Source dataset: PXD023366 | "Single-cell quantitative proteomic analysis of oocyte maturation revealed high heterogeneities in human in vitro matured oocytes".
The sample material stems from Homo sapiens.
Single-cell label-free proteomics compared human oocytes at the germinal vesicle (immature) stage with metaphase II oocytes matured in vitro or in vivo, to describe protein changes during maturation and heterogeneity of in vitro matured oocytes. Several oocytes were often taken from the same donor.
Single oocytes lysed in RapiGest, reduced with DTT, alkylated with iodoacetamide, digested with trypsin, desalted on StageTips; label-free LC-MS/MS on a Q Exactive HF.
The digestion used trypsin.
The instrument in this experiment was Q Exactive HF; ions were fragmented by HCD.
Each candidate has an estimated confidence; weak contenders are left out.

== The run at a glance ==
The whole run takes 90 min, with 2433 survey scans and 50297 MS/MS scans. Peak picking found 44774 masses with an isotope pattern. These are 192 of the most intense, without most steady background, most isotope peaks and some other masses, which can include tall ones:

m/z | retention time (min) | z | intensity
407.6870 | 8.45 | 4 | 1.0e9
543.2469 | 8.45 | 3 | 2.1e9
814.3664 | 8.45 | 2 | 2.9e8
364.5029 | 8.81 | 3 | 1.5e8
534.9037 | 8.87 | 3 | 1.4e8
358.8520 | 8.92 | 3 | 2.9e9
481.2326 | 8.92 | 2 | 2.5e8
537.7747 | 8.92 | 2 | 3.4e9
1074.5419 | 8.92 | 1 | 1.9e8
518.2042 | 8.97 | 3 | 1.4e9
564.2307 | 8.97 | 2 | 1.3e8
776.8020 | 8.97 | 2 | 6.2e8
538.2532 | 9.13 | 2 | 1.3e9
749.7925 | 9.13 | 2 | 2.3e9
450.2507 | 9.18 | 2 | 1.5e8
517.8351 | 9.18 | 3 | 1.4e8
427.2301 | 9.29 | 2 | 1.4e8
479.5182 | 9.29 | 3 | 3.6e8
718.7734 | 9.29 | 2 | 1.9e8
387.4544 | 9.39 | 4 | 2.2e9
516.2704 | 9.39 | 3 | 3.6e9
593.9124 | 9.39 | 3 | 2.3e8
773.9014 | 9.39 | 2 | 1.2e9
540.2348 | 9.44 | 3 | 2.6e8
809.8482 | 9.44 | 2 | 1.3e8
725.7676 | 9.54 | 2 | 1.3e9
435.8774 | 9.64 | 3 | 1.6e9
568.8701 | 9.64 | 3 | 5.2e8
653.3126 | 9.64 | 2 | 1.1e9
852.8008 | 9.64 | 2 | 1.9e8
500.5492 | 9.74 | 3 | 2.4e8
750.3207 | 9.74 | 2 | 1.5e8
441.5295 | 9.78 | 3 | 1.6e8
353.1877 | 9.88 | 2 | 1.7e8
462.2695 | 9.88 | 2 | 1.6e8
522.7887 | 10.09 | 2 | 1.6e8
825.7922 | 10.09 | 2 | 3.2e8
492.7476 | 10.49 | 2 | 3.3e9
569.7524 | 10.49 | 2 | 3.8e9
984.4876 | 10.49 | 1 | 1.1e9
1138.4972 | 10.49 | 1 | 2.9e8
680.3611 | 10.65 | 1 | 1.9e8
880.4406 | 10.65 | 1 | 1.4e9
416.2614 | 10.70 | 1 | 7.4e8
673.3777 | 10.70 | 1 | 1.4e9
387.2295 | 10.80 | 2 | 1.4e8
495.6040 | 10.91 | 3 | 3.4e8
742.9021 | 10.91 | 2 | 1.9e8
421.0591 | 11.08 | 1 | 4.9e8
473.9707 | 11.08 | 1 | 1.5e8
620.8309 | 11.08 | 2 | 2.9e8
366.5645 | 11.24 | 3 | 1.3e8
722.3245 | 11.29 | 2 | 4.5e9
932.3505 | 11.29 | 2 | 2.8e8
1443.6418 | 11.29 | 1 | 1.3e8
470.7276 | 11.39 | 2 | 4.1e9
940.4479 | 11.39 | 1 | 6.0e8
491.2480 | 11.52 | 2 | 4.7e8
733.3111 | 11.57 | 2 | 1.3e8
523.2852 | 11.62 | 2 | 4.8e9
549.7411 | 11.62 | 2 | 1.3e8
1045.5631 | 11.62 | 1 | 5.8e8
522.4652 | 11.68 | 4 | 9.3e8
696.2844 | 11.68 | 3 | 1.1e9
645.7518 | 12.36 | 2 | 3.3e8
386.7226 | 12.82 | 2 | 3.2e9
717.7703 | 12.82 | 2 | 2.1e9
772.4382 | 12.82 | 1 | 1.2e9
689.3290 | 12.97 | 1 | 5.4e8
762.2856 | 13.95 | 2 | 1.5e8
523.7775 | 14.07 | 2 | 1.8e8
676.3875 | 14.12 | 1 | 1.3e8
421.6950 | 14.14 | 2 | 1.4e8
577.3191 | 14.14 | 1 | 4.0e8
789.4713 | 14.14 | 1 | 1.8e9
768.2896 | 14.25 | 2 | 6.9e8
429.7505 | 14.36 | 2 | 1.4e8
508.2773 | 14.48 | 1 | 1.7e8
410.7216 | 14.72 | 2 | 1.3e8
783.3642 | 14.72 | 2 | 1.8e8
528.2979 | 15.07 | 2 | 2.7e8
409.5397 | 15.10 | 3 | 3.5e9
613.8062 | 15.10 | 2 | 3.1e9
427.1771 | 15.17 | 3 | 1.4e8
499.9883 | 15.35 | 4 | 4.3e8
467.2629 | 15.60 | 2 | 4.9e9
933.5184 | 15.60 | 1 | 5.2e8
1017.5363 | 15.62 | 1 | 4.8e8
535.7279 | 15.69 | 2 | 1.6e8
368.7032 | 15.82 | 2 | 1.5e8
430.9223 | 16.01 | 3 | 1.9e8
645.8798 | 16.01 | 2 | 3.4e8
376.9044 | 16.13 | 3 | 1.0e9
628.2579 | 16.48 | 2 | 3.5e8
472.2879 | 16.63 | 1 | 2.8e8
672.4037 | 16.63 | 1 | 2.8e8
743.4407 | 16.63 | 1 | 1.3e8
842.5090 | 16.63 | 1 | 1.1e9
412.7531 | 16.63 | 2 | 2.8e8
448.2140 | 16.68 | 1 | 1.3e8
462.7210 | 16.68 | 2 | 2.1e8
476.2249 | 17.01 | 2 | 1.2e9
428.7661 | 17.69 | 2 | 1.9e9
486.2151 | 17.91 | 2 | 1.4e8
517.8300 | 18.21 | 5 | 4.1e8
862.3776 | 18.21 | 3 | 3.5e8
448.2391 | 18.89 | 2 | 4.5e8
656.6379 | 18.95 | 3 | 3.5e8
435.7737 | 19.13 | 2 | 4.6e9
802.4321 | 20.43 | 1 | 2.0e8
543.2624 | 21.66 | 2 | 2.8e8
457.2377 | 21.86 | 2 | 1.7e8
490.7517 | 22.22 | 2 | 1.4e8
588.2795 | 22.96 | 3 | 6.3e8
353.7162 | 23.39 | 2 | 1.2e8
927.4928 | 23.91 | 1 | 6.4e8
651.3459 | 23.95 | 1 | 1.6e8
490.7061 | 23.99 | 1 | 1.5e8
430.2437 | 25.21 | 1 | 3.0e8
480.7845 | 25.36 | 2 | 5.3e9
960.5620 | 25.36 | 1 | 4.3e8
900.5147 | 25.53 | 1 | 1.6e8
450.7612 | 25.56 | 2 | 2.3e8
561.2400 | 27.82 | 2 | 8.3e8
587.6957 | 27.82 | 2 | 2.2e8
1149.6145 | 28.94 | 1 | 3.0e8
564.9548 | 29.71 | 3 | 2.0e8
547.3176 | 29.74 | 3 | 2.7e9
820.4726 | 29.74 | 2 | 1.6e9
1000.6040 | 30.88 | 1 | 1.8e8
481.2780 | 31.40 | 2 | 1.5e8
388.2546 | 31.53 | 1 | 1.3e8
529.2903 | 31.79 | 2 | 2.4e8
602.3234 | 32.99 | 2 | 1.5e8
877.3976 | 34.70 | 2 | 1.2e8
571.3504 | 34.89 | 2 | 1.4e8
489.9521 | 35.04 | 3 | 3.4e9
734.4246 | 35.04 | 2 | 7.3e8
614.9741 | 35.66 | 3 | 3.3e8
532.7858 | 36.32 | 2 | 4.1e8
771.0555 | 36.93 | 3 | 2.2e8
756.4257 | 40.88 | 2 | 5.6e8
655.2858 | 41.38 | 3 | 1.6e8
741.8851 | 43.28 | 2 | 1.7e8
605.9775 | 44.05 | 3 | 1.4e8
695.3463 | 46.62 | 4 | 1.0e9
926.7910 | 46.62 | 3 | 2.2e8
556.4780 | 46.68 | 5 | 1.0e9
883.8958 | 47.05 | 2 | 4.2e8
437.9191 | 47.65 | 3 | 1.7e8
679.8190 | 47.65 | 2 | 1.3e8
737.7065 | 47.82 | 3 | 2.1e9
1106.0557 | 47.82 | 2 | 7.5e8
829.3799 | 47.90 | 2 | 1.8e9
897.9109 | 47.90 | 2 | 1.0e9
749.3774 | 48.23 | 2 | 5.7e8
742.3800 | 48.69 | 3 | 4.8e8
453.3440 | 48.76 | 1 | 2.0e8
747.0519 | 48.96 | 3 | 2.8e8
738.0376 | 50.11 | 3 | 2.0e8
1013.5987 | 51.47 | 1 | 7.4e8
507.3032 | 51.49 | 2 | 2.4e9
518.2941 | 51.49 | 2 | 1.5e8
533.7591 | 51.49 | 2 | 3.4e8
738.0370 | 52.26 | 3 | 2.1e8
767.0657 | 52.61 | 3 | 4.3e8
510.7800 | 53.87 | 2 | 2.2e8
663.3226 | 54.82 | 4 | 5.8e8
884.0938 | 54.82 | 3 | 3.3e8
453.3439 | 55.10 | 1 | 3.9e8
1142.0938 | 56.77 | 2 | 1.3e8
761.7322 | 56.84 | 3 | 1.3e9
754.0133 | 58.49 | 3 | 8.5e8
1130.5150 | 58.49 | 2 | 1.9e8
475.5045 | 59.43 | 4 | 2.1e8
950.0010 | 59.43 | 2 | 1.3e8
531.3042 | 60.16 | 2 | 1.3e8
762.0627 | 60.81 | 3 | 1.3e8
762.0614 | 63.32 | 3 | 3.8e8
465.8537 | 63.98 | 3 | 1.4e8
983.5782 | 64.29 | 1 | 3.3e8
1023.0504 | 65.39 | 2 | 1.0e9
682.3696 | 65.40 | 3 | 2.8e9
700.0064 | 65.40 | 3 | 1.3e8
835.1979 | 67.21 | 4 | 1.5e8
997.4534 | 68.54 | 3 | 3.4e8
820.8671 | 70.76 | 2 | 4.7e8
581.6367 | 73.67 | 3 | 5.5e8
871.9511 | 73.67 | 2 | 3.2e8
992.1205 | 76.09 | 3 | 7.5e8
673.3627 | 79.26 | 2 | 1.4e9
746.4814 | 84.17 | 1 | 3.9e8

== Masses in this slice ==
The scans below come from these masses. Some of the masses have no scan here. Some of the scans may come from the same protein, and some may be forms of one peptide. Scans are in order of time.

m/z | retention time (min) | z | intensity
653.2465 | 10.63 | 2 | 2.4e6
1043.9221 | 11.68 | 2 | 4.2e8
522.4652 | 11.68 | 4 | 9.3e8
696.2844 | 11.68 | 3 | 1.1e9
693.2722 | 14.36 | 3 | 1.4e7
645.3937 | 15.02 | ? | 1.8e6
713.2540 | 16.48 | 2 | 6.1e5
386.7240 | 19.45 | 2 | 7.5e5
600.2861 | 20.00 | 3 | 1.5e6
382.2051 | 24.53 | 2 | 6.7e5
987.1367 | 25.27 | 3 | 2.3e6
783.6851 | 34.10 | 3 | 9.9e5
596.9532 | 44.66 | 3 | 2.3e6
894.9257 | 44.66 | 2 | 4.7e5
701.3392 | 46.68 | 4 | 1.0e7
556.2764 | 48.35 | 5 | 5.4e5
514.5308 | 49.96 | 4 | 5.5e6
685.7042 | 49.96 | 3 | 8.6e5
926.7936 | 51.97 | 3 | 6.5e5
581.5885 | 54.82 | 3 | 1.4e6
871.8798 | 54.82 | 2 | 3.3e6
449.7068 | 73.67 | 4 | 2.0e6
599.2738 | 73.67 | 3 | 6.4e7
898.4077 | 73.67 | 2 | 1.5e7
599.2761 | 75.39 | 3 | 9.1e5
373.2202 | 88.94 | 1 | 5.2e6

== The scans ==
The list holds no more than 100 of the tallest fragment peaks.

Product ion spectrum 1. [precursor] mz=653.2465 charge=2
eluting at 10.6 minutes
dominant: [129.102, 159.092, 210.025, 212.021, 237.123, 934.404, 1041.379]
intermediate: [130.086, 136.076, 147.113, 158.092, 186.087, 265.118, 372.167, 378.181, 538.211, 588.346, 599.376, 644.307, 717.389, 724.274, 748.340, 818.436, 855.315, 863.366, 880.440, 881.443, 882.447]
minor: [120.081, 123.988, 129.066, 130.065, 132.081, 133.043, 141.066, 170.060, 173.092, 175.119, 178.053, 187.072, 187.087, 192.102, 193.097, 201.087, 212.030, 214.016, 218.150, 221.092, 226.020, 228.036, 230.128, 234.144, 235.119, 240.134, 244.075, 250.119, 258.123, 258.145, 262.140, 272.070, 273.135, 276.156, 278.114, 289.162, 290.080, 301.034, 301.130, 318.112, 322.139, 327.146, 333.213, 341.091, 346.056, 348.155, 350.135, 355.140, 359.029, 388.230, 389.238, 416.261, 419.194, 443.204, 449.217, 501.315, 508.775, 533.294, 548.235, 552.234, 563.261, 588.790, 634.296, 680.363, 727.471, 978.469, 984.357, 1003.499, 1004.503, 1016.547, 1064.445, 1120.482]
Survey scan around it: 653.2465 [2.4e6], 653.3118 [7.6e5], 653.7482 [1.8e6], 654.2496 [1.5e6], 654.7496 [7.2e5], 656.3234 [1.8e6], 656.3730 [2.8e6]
Peaks accounted for: 129.102 (y1-H2O), 130.086 (y1-NH3), 133.043 (immonium C(cam)), 136.076 (immonium Y), 147.113 (y1), 218.150 (y2), 237.123 (a2), 265.118 (b2), 318.112 (int GEM), 322.139 (b3), 350.135 (int YGE), 378.181 (y3), 538.211 (y4), 724.274 (y6), 855.315 (y7), 984.357 (y8), 1041.379 (y9)
Top hit: TYGEMADC(+57.02)C(+57.02)AK (confidence 0.99)
Protein: Albumin (ALB, P02768)

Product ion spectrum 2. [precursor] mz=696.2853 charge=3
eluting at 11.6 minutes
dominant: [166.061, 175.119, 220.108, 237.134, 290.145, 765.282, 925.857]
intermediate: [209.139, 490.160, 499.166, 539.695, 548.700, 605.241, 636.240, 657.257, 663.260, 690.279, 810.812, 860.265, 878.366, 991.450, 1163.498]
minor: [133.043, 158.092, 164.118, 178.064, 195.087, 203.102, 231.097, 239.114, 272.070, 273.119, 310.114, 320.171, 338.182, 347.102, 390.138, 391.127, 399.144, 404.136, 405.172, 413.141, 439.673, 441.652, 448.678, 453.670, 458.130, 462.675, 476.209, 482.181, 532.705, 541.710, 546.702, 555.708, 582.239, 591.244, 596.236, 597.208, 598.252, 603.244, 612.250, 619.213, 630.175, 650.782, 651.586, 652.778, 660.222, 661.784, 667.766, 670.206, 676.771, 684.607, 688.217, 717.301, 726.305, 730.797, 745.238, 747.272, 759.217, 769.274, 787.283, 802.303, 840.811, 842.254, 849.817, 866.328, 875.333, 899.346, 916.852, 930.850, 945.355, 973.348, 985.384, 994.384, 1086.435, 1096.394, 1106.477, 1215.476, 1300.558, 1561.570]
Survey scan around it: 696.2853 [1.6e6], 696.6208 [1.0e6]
Peaks accounted for: 133.043 (immonium C(cam)), 158.092 (y1-NH3), 175.119 (y1), 195.087 (int HG), 203.102 (int TE-CO), 209.139 (a2), 231.097 (int TE), 237.134 (b2), 239.114 (int HT), 273.119 (y2-NH3), 290.145 (y2), 310.114 (y5-NH3++), 320.171 (b3-H2O), 338.182 (b3), 347.102 (int C(+57.02)AD), 391.127 (int TEC(+57.02)), 405.172 (y3), 453.670 (b7-H2O++), 458.130 (int C(+57.02)C(+57.02)H), 462.675 (b7++), 476.209 (y4), 482.181 (b8-H2O++), 539.695 (b9-H2O++), 548.700 (b9++), 596.236 (b10-H2O++), 605.241 (b10++), 619.213 (y5-NH3), 636.240 (y5), 650.782 (y11++), 652.778 (b11-H2O++), 661.784 (b11++), 663.260 (y16+++), 690.279 (parent-H2O+++), 717.301 (b12-H2O++), 726.305 (b12++), 730.797 (y12++), 747.272 (y6-H2O), 765.282 (y6), 769.274 (b6-H2O), 787.283 (b6), 802.303 (y13-NH3++), 810.812 (y13++), 866.328 (y14-H2O++), 875.333 (y14++), 878.366 (y7), 899.346 (b15++), 916.852 (y15-H2O++), 925.857 (y15++), 985.384 (y16-H2O++), 991.450 (y8), 994.384 (y16++), 1096.394 (b9), 1106.477 (y9), 1163.498 (y10), 1300.558 (y11)
Top hit: VHTEC(+57.02)C(+57.02)HGDLLEC(+57.02)ADDR (confidence 0.99)
Protein: Albumin (ALB, P02768)

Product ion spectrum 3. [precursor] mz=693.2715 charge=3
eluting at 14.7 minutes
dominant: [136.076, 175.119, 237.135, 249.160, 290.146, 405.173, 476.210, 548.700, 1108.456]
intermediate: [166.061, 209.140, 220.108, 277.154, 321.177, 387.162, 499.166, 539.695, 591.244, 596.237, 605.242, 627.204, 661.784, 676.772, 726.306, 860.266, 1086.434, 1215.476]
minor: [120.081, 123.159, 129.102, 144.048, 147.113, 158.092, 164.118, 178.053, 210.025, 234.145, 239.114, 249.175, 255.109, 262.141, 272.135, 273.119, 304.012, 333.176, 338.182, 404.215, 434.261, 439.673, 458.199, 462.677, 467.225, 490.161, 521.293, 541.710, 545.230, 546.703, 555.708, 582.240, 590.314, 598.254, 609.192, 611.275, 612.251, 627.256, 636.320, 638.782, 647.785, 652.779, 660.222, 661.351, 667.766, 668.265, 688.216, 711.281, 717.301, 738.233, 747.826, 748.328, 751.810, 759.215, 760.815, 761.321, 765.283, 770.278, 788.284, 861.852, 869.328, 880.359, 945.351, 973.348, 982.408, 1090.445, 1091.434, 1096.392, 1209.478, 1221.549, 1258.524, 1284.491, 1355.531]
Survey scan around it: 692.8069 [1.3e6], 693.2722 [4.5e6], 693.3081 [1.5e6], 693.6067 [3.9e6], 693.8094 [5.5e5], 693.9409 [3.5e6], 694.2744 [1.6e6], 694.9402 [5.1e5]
Against scan 2, this peptide measures about 9.04 Da lighter. Shared peaks include that scan's b9++, b10++, b11++, b12++, y1, y2, y3 and y4. Moved by the same mass: scan 2's y5 to 627.204, y7 to 869.328, y8 to 982.408.
Peaks accounted for: 158.092 (y1-NH3), 175.119 (y1), 209.140 (a2), 237.135 (b2), 239.114 (int HT), 272.135 (y2-H2O), 273.119 (y2-NH3), 290.146 (y2), 338.182 (b3), 387.162 (y3-H2O), 405.173 (y3), 458.199 (y4-H2O), 462.677 (b7++), 467.225 (b4), 476.210 (y4), 539.695 (b9-H2O++), 548.700 (b9++), 596.237 (b10-H2O++), 605.242 (b10++), 609.192 (y5-H2O), 627.204 (y5), 627.256 (b5), 652.779 (b11-H2O++), 661.784 (b11++), 717.301 (b12-H2O++), 726.306 (b12++), 738.233 (y6-H2O), 869.328 (y7), 982.408 (y8), 1096.392 (b9), 1209.478 (b10)
Top hit: VHTEC(+57.02)C(+57.02)HGDLLEC(+47.98)ADDR (confidence 0.90)
Protein: Albumin (ALB, P02768)

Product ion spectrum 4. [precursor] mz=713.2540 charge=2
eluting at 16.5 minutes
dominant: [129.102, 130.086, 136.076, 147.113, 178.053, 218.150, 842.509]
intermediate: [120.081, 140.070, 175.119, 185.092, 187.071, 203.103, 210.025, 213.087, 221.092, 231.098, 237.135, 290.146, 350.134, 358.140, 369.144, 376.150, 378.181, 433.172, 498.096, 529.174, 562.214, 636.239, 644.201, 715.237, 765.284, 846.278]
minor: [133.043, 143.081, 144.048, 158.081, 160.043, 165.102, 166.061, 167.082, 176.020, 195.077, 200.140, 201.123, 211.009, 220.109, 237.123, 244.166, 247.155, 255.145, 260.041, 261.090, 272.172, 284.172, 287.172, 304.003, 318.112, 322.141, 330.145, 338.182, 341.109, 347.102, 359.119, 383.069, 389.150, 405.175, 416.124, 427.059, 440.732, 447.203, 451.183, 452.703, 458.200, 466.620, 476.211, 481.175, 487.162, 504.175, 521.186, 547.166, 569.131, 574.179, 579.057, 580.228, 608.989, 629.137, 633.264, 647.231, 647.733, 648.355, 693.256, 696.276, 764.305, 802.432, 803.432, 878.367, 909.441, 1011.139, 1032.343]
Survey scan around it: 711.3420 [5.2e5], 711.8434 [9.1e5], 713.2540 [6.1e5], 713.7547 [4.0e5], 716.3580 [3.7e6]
Peaks accounted for: 129.102 (y1-H2O), 130.086 (y1-NH3), 133.043 (immonium C(cam)), 136.076 (immonium Y), 147.113 (y1), 187.071 (int GE), 200.140 (y2-H2O), 201.123 (y2-NH3), 203.103 (a2), 213.087 (b2-H2O), 218.150 (y2), 221.092 (int YG), 231.098 (b2), 261.090 (int EM), 318.112 (int GEM), 322.141 (int TYG), 347.102 (int ADC(+57.02)), 350.134 (int YGE), 369.144 (y3), 376.150 (b3-H2O), 383.069 (int C(+57.02)C(+47.98)A), 389.150 (int GEMA), 427.059 (int DC(+57.02)C(+47.98)), 433.172 (b4-H2O), 451.183 (b4), 481.175 (int YGEM), 498.096 (int ADC(+57.02)C(+47.98)), 529.174 (y4), 562.214 (b5-H2O), 580.228 (b5), 644.201 (y5), 693.256 (b6-H2O), 715.237 (y6), 846.278 (y7), 1032.343 (y9)
Top hit: ETYGEMADC(+57.02)C(+47.98)AK (confidence 0.90)
Protein: Albumin (ALB, P02768)

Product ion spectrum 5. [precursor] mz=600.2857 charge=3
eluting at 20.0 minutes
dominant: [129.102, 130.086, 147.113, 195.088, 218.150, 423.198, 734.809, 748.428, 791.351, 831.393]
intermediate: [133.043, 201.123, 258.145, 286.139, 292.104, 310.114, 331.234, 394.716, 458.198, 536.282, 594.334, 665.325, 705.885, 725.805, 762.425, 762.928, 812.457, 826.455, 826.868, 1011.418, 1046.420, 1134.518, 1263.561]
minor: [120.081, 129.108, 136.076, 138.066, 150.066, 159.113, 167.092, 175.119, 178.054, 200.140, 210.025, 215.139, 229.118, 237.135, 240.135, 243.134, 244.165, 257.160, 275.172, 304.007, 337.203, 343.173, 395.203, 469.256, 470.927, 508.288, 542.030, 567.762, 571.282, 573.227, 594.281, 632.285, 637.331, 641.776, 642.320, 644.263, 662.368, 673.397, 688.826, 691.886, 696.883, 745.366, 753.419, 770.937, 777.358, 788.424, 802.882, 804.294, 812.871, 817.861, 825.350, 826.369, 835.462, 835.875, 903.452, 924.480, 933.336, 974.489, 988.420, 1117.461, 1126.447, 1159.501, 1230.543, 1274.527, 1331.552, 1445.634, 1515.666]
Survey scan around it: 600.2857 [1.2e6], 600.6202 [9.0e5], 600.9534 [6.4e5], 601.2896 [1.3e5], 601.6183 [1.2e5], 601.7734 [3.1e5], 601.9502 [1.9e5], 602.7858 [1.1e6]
Peaks accounted for: 129.102 (y1-H2O), 130.086 (y1-NH3), 133.043 (immonium C(cam)), 147.113 (y1), 167.092 (a2), 195.088 (b2), 200.140 (y2-H2O), 201.123 (y2-NH3), 215.139 (int LE-CO), 218.150 (y2), 229.118 (int DL), 243.134 (int LE), 286.139 (int GDL), 292.104 (b3-H2O), 310.114 (b3), 331.234 (y3), 337.203 (y6++), 343.173 (int DRA), 394.716 (y7++), 395.203 (a4), 423.198 (b4), 458.198 (int ADDR), 508.288 (a5), 536.282 (b5), 567.762 (y10++), 594.281 (parent-H2O+++), 632.285 (y11++), 637.331 (a6), 641.776 (b11++), 665.325 (b6), 673.397 (y6), 688.826 (y12++), 725.805 (b13-H2O++), 734.809 (b13++), 745.366 (y13++), 788.424 (y7), 791.351 (b14++), 802.882 (y14++), 817.861 (b15-H2O++), 825.350 (b7), 826.868 (b15++), 831.393 (y15++), 903.452 (y8), 974.489 (y9), 1011.418 (b9), 1126.447 (b10), 1134.518 (y10), 1263.561 (y11)
Top hit: HGDLLEC(+57.02)ADDRADLAK (confidence 0.99)
Protein: Albumin (ALB, P02768)

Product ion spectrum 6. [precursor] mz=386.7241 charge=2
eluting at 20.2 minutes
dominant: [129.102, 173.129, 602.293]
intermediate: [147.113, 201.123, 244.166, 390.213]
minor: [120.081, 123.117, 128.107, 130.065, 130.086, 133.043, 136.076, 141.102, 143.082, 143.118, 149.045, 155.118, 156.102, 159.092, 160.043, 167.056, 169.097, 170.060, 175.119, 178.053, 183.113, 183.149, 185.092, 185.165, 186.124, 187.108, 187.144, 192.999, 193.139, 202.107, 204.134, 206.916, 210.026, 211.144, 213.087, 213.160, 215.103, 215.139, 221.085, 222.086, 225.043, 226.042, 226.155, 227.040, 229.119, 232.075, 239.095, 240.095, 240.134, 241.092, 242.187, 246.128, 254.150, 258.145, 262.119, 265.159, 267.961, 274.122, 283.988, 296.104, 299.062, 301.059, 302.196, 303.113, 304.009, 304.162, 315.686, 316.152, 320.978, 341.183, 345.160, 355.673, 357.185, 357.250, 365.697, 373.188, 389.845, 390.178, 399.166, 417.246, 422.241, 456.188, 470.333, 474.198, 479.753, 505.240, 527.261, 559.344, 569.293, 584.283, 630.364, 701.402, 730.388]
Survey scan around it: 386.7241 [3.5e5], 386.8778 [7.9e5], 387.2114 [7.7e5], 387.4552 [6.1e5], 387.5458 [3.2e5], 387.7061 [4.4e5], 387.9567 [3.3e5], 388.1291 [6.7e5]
Peaks accounted for: 129.102 (y1-H2O), 130.086 (y1-NH3), 133.043 (immonium C(cam)), 143.082 (b2), 147.113 (y1), 226.155 (y2-H2O), 244.166 (y2), 303.113 (b3), 315.686 (y5++), 357.250 (y3), 470.333 (y4), 630.364 (y5), 701.402 (y6)
Top hit: AAC(+57.02)LLPK (confidence 0.90)
Protein: Albumin (ALB, P02768)
Probably co-isolated: TVDLKPDWGK [z=3] - 201.123 (b2), 204.134 (y2), 316.152 (b3), 390.213 (y3), 505.240 (y4), 602.293 (y5), 730.388 (y6)

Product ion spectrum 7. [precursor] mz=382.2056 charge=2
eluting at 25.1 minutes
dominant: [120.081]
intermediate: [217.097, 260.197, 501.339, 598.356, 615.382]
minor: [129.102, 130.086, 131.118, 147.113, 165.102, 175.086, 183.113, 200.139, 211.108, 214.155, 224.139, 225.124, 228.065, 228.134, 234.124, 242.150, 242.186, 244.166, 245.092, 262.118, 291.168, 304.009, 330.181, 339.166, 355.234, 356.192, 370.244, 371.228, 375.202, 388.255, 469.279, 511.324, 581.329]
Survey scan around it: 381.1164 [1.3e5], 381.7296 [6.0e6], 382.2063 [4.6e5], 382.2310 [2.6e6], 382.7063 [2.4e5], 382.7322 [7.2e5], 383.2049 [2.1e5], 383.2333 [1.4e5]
Peaks accounted for: 129.102 (y1-H2O), 130.086 (y1-NH3), 147.113 (y1), 244.166 (y2)
Top hit: AAC(+47.98)LLPK (confidence 0.20) / SEASQLK at M+1 (confidence 0.05)
Protein: Albumin (ALB, P02768), if the peptide is right

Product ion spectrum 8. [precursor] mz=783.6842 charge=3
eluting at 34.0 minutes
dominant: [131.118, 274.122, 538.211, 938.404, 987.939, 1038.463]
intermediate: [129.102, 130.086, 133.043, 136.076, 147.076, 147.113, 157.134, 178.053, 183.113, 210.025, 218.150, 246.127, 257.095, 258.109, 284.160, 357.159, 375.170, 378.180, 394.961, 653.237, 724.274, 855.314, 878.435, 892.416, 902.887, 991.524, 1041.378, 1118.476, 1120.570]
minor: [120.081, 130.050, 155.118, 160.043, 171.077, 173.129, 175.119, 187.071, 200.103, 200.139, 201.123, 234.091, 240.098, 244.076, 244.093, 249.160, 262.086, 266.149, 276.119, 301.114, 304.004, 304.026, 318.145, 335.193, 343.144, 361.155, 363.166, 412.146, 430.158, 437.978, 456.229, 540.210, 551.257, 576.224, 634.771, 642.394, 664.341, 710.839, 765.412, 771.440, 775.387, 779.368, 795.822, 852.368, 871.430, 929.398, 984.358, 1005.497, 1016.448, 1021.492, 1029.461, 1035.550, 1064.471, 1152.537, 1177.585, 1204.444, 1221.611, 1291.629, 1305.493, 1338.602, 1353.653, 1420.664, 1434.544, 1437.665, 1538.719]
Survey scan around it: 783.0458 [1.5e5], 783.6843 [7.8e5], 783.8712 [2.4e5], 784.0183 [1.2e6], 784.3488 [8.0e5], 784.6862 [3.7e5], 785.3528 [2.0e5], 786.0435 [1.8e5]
Relative to scan 1, this peptide measures about 1043.55 Da heavier. Shared peaks include that scan's y1, y2, y3, y4, y6, y7, y8 and y9.
Peaks accounted for: 129.102 (y1-H2O), 130.086 (y1-NH3), 133.043 (immonium C(cam)), 136.076 (immonium Y), 147.113 (y1), 187.071 (int GE), 200.139 (y2-H2O), 201.123 (y2-NH3), 218.150 (y2), 234.091 (int C(+57.02)T-CO), 244.076 (int C(+57.02)T-H2O), 246.127 (a2), 262.086 (int C(+57.02)T), 274.122 (b2), 357.159 (b3-H2O), 361.155 (y3-NH3), 375.170 (b3), 378.180 (y3), 456.229 (b4-H2O), 538.211 (y4), 653.237 (y5), 724.274 (y6), 795.822 (y13++), 852.368 (y14++), 855.314 (y7), 902.887 (y15++), 929.398 (y16-H2O++), 938.404 (y16++), 984.358 (y8), 987.939 (y17++), 1029.461 (y18-H2O++), 1038.463 (y18++), 1041.378 (y9), 1118.476 (y19++), 1204.444 (y10), 1291.629 (b11-NH3), 1305.493 (y11), 1434.544 (y12)
Top hit: LC(+57.02)TVATLRETYGEMADC(+57.02)C(+57.02)AK (confidence 0.99)
Protein: Albumin (ALB, P02768)

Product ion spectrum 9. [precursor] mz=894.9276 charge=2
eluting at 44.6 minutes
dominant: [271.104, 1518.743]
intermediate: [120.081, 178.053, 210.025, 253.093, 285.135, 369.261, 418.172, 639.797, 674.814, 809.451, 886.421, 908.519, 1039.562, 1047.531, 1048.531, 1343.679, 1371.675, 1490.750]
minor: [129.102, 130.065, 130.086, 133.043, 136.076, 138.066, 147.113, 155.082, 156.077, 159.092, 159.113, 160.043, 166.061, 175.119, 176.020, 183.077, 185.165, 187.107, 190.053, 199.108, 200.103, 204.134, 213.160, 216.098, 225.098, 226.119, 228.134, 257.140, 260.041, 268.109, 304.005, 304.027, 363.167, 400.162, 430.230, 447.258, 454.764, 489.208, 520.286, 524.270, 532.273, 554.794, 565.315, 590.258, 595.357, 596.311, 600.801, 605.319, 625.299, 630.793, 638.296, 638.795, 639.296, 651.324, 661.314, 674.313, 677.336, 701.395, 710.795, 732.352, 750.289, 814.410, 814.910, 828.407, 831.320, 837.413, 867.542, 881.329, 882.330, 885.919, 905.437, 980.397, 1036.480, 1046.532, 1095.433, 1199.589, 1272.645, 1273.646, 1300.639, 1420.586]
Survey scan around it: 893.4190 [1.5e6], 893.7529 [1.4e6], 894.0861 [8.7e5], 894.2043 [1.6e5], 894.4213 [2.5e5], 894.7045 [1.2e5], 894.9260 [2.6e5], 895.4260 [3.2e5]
Peaks accounted for: 120.081 (immonium F), 133.043 (immonium C(cam)), 185.165 (a2), 213.160 (b2), 253.093 (y2-H2O), 257.140 (int FH-CO), 271.104 (y2), 285.135 (int FH), 369.261 (b3), 400.162 (y3-H2O), 418.172 (y3), 454.764 (b8++), 489.208 (y4), 520.286 (b9++), 590.258 (y5), 595.357 (b5), 677.336 (b12-H2O++), 710.795 (y12++), 750.289 (y6), 809.451 (b7), 828.407 (b14++), 881.329 (y7), 882.330 (y7 isotope), 885.919 (parent-H2O++), 886.421 (parent-H2O++ isotope), 908.519 (b8), 980.397 (y8), 1039.562 (b9), 1095.433 (y9), 1199.589 (b10), 1272.645 (a11), 1273.646 (a11 isotope), 1300.639 (b11), 1343.679 (a12), 1371.675 (b12), 1420.586 (y12), 1490.750 (a13), 1518.743 (b13)
Top hit: LVRPEVDVMC(+57.02)TAFHD (confidence 0.99)
Protein: Albumin (ALB, P02768)

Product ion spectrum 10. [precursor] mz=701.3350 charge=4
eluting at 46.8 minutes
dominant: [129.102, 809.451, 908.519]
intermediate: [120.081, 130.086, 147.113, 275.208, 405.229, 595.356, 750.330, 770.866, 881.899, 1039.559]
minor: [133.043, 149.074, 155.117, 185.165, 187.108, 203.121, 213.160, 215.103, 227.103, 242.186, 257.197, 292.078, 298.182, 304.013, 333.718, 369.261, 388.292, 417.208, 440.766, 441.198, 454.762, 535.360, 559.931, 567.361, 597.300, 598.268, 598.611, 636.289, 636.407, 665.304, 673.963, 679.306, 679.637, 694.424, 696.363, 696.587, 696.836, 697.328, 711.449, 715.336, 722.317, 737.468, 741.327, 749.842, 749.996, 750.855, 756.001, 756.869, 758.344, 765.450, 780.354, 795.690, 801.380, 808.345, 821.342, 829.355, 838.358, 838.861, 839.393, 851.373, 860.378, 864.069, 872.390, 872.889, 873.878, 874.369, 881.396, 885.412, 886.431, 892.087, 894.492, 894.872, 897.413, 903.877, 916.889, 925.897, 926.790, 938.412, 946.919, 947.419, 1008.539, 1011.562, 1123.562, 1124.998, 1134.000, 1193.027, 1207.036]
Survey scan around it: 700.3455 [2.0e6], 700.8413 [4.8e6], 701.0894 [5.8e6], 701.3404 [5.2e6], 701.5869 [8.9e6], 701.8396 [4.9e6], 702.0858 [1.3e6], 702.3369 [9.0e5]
Relative to scan 9, this peptide measures about 1013.47 Da heavier. Shared peaks include that scan's b2, b3, b5, b7, b8, b8++ and b9.
Peaks accounted for: 120.081 (immonium F), 129.102 (y1-H2O), 130.086 (y1-NH3), 133.043 (immonium C(cam)), 147.113 (y1), 185.165 (a2), 187.108 (int VD-CO), 213.160 (b2), 215.103 (int VD), 227.103 (int PE), 242.186 (int LK), 257.197 (y2-H2O), 275.208 (y2), 292.078 (int MC(+57.02)), 298.182 (b5++), 369.261 (b3), 388.292 (y3), 405.229 (b7++), 441.198 (int PEVD), 454.762 (b8++), 535.360 (y4), 567.361 (a5), 595.356 (b5), 636.407 (y5), 694.424 (b6), 696.836 (parent-H2O++++), 765.450 (y6), 809.451 (b7), 873.878 (y14-NH3++), 894.492 (y7), 908.519 (b8), 1008.539 (y8), 1011.562 (a9), 1039.559 (b9)
Top hit: LVRPEVDVMC(+57.02)TAFHDNEETFLKK, carrying an aluminium ion in place of three protons (+23.958 Da) at an undetermined site (confidence 0.90)
Protein: Albumin (ALB, P02768)

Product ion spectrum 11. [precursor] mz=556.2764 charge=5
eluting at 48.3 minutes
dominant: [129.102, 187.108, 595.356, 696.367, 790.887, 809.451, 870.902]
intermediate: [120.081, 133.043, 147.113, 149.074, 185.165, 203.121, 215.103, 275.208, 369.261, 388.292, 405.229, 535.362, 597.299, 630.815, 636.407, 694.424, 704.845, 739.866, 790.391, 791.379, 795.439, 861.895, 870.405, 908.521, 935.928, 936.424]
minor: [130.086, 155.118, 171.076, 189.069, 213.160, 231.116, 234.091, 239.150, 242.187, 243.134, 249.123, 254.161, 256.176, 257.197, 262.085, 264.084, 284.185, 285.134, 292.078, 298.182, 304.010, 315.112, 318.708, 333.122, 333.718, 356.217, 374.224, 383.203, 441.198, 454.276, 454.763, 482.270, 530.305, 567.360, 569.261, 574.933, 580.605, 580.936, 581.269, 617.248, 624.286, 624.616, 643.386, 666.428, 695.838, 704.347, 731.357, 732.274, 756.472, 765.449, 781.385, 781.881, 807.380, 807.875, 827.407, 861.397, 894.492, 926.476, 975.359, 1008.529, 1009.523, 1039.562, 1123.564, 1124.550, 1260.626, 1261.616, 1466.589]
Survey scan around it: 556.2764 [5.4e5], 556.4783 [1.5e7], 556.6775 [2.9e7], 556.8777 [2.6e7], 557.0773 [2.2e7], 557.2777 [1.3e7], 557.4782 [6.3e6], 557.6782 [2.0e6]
Peaks accounted for: none
Top hit: none found

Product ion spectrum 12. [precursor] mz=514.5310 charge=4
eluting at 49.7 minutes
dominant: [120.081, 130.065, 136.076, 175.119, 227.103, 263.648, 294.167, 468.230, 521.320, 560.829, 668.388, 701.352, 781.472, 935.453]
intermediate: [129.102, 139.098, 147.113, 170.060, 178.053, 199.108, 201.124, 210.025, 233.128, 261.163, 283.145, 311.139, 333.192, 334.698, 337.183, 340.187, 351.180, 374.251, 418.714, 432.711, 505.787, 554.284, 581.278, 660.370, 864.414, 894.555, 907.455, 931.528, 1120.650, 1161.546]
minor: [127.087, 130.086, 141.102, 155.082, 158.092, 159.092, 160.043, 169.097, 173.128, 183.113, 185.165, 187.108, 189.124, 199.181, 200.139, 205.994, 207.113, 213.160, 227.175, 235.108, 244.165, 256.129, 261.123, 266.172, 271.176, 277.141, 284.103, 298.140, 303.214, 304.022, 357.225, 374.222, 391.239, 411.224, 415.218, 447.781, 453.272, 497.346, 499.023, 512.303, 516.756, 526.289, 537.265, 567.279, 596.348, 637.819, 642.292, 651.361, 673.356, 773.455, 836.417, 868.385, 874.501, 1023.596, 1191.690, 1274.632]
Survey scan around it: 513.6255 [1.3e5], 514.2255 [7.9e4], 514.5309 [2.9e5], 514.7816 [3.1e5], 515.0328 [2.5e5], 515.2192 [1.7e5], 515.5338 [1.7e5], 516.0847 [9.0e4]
Peaks accounted for: 120.081 (immonium F), 136.076 (immonium Y), 141.102 (int AP-CO), 158.092 (y1-NH3), 169.097 (int AP), 175.119 (y1), 187.108 (b3-H2O++), 199.108 (int PE-CO), 199.181 (int LL-CO), 200.139 (int AK), 207.113 (int YA-CO), 227.103 (int PE), 227.175 (int LL), 233.128 (int PY-CO), 235.108 (int YA), 261.123 (int PY), 261.163 (y4++), 266.172 (a2), 277.141 (b2-NH3), 283.145 (int YF-CO), 294.167 (b2), 298.140 (int APE), 303.214 (y2), 311.139 (int YF), 334.698 (y5++), 340.187 (int PEL), 351.180 (b5++), 357.225 (y3-NH3), 374.222 (y9+++), 374.251 (y3), 391.239 (y6++), 411.224 (int APEL), 432.711 (b6++), 447.781 (y7++), 453.272 (int PELL), 468.230 (b7++), 512.303 (y8++), 516.756 (b8++), 521.320 (y4), 526.289 (a4), 554.284 (b4), 560.829 (y9++), 581.278 (b9++), 596.348 (y10++), 637.819 (b10++), 642.292 (int PYFYA), 651.361 (y5-NH3), 668.388 (y5), 673.356 (a5), 701.352 (b5), 781.472 (y6), 836.417 (a6), 864.414 (b6), 894.555 (y7), 907.455 (a7), 935.453 (b7), 1023.596 (y8), 1120.650 (y9), 1161.546 (b9), 1191.690 (y10), 1274.632 (b10)
Top hit: RHPYFYAPELLFFAKR (confidence 0.99)
Protein: Albumin (ALB, P02768)

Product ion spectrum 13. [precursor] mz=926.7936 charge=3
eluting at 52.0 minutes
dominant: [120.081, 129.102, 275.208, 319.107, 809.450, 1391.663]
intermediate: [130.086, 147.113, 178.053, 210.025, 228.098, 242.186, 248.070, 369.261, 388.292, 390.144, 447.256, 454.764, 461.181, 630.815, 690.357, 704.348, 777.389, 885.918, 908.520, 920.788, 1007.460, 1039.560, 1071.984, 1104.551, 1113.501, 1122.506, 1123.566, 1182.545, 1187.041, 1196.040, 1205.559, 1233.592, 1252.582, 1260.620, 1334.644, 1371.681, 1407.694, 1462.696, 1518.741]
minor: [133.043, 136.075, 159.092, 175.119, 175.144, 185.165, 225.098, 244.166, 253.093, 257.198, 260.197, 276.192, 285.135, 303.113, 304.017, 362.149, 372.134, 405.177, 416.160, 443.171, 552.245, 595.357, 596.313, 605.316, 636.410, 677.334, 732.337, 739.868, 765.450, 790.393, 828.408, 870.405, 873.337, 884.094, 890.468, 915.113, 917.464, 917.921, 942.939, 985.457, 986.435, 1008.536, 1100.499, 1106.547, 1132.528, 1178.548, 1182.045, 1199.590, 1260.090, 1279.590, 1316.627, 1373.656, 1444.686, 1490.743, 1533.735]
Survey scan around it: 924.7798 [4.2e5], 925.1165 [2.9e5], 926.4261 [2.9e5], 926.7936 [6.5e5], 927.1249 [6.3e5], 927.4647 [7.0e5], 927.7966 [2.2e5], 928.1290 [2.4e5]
Relative to scan 10, the neutral mass is about 23.95 Da lighter. Recurring here: that scan's b8++, b9, y1, y2, y3, y5, y6 and y8.
Peaks accounted for: 120.081 (immonium F), 129.102 (y1-H2O), 130.086 (y1-NH3), 133.043 (immonium C(cam)), 147.113 (y1), 185.165 (a2), 225.098 (int HD-CO), 242.186 (int LK), 253.093 (int HD), 257.198 (y2-H2O), 275.208 (y2), 285.135 (int FH), 369.261 (b3), 388.292 (y3), 454.764 (b8++), 595.357 (b5), 630.815 (y10++), 636.410 (y5), 677.334 (b12-H2O++), 704.348 (y11++), 739.868 (y12++), 765.450 (y6), 790.393 (y13++), 809.450 (b7), 828.408 (b14++), 870.405 (y14++), 885.918 (b15++), 908.520 (b8), 920.788 (parent-H2O+++), 942.939 (b16++), 985.457 (y16++), 1007.460 (b17++), 1008.536 (y8), 1039.560 (b9), 1071.984 (b18++), 1113.501 (b19-H2O++), 1122.506 (b19++), 1123.566 (y9), 1187.041 (b20-H2O++), 1196.040 (b20++), 1199.590 (b10), 1205.559 (y20++), 1252.582 (b21++), 1260.620 (y10), 1316.627 (b22++), 1371.681 (b12), 1407.694 (y11), 1490.743 (a13), 1518.741 (b13)
Top hit: LVRPEVDVMC(+57.02)TAFHDNEETFLKK (confidence 0.99)
Protein: Albumin (ALB, P02768)

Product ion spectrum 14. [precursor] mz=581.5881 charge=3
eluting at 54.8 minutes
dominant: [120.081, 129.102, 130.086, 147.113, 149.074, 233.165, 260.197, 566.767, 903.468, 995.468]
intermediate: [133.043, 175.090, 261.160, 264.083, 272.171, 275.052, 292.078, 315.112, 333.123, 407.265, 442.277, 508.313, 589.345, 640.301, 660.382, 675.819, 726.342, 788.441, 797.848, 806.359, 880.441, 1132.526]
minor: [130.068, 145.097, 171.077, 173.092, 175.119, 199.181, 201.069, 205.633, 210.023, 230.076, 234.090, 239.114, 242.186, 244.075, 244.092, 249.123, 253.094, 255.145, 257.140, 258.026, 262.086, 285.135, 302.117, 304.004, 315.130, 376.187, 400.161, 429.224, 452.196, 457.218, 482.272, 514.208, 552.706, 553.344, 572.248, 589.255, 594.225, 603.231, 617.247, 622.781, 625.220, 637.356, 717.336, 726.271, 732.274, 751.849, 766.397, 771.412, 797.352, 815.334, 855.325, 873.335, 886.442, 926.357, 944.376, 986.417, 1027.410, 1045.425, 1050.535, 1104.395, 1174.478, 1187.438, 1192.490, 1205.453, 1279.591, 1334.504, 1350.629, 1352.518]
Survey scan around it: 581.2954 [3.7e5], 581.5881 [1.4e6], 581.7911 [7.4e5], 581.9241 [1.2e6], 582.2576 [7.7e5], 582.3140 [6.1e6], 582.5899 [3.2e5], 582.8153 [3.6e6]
Peaks accounted for: 120.081 (immonium F), 129.102 (y1-H2O), 130.086 (y1-NH3), 133.043 (immonium C(cam)), 145.097 (int TA-CO), 147.113 (y1), 173.092 (int TA), 230.076 (int DN), 233.165 (int FL-CO), 234.090 (int C(+57.02)T-CO), 242.186 (y2-H2O), 244.075 (int C(+57.02)T-H2O), 244.092 (int NE), 249.123 (int TF), 253.094 (int HD), 257.140 (int FH-CO), 260.197 (y2), 261.160 (int FL), 262.086 (int C(+57.02)T), 264.083 (a2), 285.135 (int FH), 292.078 (b2), 315.112 (int C(+57.02)TA-H2O), 333.123 (int C(+57.02)TA), 400.161 (int FHD), 407.265 (y3), 457.218 (int TAFH), 508.313 (y4), 514.208 (int FHDN), 566.767 (y9++), 637.356 (y5), 640.301 (y10++), 675.819 (y11++), 717.336 (y12-H2O++), 726.342 (y12++), 766.397 (y6), 797.352 (y13-H2O++), 797.848 (y13-NH3++), 806.359 (y13++), 880.441 (y7), 995.468 (y8), 1132.526 (y9), 1279.591 (y10), 1350.629 (y11)
Top hit: MC(+57.02)TAFHDNEETFLK (confidence 0.99)
Protein: Albumin (ALB, P02768)

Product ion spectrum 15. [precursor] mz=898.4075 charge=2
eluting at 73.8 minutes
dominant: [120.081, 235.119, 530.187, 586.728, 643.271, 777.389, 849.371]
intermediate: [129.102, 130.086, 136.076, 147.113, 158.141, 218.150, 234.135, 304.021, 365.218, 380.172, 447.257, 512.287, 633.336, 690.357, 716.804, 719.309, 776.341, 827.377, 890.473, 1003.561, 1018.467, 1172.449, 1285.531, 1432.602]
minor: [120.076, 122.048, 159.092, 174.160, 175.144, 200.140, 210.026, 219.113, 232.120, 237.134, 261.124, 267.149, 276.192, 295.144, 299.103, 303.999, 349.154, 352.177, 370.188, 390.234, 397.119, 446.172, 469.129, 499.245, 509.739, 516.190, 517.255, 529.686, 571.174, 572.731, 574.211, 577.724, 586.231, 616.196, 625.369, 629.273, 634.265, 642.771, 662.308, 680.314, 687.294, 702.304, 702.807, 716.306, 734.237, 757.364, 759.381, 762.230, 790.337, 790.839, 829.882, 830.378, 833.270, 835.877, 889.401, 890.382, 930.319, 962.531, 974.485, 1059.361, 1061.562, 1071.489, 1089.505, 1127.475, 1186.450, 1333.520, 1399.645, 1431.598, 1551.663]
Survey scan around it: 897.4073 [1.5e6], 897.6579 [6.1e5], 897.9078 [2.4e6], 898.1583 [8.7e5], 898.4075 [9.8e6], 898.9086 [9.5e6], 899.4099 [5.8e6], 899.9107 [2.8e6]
Peaks accounted for: 120.081 (immonium F), 129.102 (y1-H2O), 130.086 (y1-NH3), 136.076 (immonium Y), 147.113 (y1), 200.140 (y2-H2O), 218.150 (y2), 235.119 (b2), 365.218 (y3), 370.188 (a3), 380.172 (b3-H2O), 512.287 (y4), 529.686 (b8++), 586.231 (b9++), 625.369 (y5), 642.771 (b10++), 716.306 (b11++), 829.882 (y13++), 889.401 (parent-H2O++), 1071.489 (y9-NH3), 1431.598 (b11)
Top hit: HPYFYAPELLFFAK with an iron(III) ion in place of three protons (+52.911 Da); the site is not settled (confidence 0.90)
Protein: Albumin (ALB, P02768)

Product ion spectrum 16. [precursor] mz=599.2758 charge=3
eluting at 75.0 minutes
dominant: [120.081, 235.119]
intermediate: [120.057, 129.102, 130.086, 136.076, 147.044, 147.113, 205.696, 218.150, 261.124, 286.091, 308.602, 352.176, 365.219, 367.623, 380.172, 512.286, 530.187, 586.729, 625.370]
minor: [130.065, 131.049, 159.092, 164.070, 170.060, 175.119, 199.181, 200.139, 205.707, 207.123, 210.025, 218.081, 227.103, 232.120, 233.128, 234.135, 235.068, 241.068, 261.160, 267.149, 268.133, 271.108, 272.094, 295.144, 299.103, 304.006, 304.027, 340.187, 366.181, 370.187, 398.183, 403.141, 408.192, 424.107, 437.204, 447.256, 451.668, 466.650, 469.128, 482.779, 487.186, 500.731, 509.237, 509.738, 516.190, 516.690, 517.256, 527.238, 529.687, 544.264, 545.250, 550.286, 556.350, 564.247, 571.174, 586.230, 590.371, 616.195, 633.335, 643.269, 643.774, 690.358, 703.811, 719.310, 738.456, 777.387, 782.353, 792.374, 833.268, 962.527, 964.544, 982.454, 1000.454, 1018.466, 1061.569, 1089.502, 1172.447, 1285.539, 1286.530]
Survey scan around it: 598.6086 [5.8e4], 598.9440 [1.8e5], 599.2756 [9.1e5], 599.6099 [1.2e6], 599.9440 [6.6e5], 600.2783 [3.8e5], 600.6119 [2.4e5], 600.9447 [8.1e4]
The same neutral mass as scan 15, in a different charge state. Recurring here: scan 15's b2, b8++, b9++, y1, y2, y3, y4 and y5.
Peaks accounted for: 120.081 (immonium F), 129.102 (y1-H2O), 130.086 (y1-NH3), 136.076 (immonium Y), 147.113 (y1), 200.139 (y2-H2O), 207.123 (a2), 218.150 (y2), 235.119 (b2), 365.219 (y3), 366.181 (int FFA), 370.187 (a3), 380.172 (b3-H2O), 398.183 (b3), 408.192 (int PYF), 509.237 (y8++), 512.286 (y4), 517.256 (a4), 527.238 (b4-H2O), 529.687 (b8++), 545.250 (b4), 586.230 (b9++), 625.370 (y5), 738.456 (y6)
Top hit: HPYFYAPELLFFAK with an iron(III) ion in place of three protons (+52.911 Da); the site is not settled (confidence 0.90)
Protein: Albumin (ALB, P02768)

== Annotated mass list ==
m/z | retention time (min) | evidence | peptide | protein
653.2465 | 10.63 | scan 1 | TYGEMADC(+57.02)C(+57.02)AK | ALB
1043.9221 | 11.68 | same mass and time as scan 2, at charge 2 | VHTEC(+57.02)C(+57.02)HGDLLEC(+57.02)ADDR | ALB
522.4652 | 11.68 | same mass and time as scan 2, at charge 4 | VHTEC(+57.02)C(+57.02)HGDLLEC(+57.02)ADDR | ALB
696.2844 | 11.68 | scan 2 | VHTEC(+57.02)C(+57.02)HGDLLEC(+57.02)ADDR | ALB
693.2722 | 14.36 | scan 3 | VHTEC(+57.02)C(+57.02)HGDLLEC(+47.98)ADDR | ALB
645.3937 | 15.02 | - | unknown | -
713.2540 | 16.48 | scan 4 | ETYGEMADC(+57.02)C(+47.98)AK | ALB
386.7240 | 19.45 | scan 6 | AAC(+57.02)LLPK | ALB
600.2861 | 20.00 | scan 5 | HGDLLEC(+57.02)ADDRADLAK | ALB
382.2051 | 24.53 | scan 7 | AAC(+47.98)LLPK (only a guess) | ALB, if the peptide is right
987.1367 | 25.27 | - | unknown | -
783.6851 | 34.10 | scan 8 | LC(+57.02)TVATLRETYGEMADC(+57.02)C(+57.02)AK | ALB
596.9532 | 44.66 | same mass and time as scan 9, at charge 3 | LVRPEVDVMC(+57.02)TAFHD | ALB
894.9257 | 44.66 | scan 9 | LVRPEVDVMC(+57.02)TAFHD | ALB
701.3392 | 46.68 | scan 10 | LVRPEVDVMC(+57.02)TAFHDNEETFLKK, carrying an aluminium ion in place of three protons (+23.958 Da) at an undetermined site | ALB
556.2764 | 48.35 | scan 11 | unknown | -
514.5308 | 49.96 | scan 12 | RHPYFYAPELLFFAKR | ALB
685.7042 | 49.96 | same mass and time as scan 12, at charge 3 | RHPYFYAPELLFFAKR | ALB
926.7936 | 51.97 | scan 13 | LVRPEVDVMC(+57.02)TAFHDNEETFLKK | ALB
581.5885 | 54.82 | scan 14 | MC(+57.02)TAFHDNEETFLK | ALB
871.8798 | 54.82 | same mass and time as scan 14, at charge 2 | MC(+57.02)TAFHDNEETFLK | ALB
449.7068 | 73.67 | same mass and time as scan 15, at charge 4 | HPYFYAPELLFFAK with an iron(III) ion in place of three protons (+52.911 Da); the site is not settled | ALB
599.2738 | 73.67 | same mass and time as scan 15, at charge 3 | HPYFYAPELLFFAK, carrying an iron(III) ion in place of three protons (+52.911 Da) at an undetermined site | ALB
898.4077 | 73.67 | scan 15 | HPYFYAPELLFFAK plus an iron(III) ion in place of three protons (+52.911 Da), site not determined | ALB
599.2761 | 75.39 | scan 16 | HPYFYAPELLFFAK, carrying an iron(III) ion in place of three protons (+52.911 Da) at an undetermined site | ALB
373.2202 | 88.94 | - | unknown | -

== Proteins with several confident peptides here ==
- Scans 1, 2, 3, 4, 5, 6, 8, 9, 10, 12, 13, 14, 15 and 16: 11 peptides of Albumin (ALB, P02768). These scans cover residues 98-117, 139-161, 169-184, 199-205 and 265-286 of its 609 residues. Scan 7 may belong here too.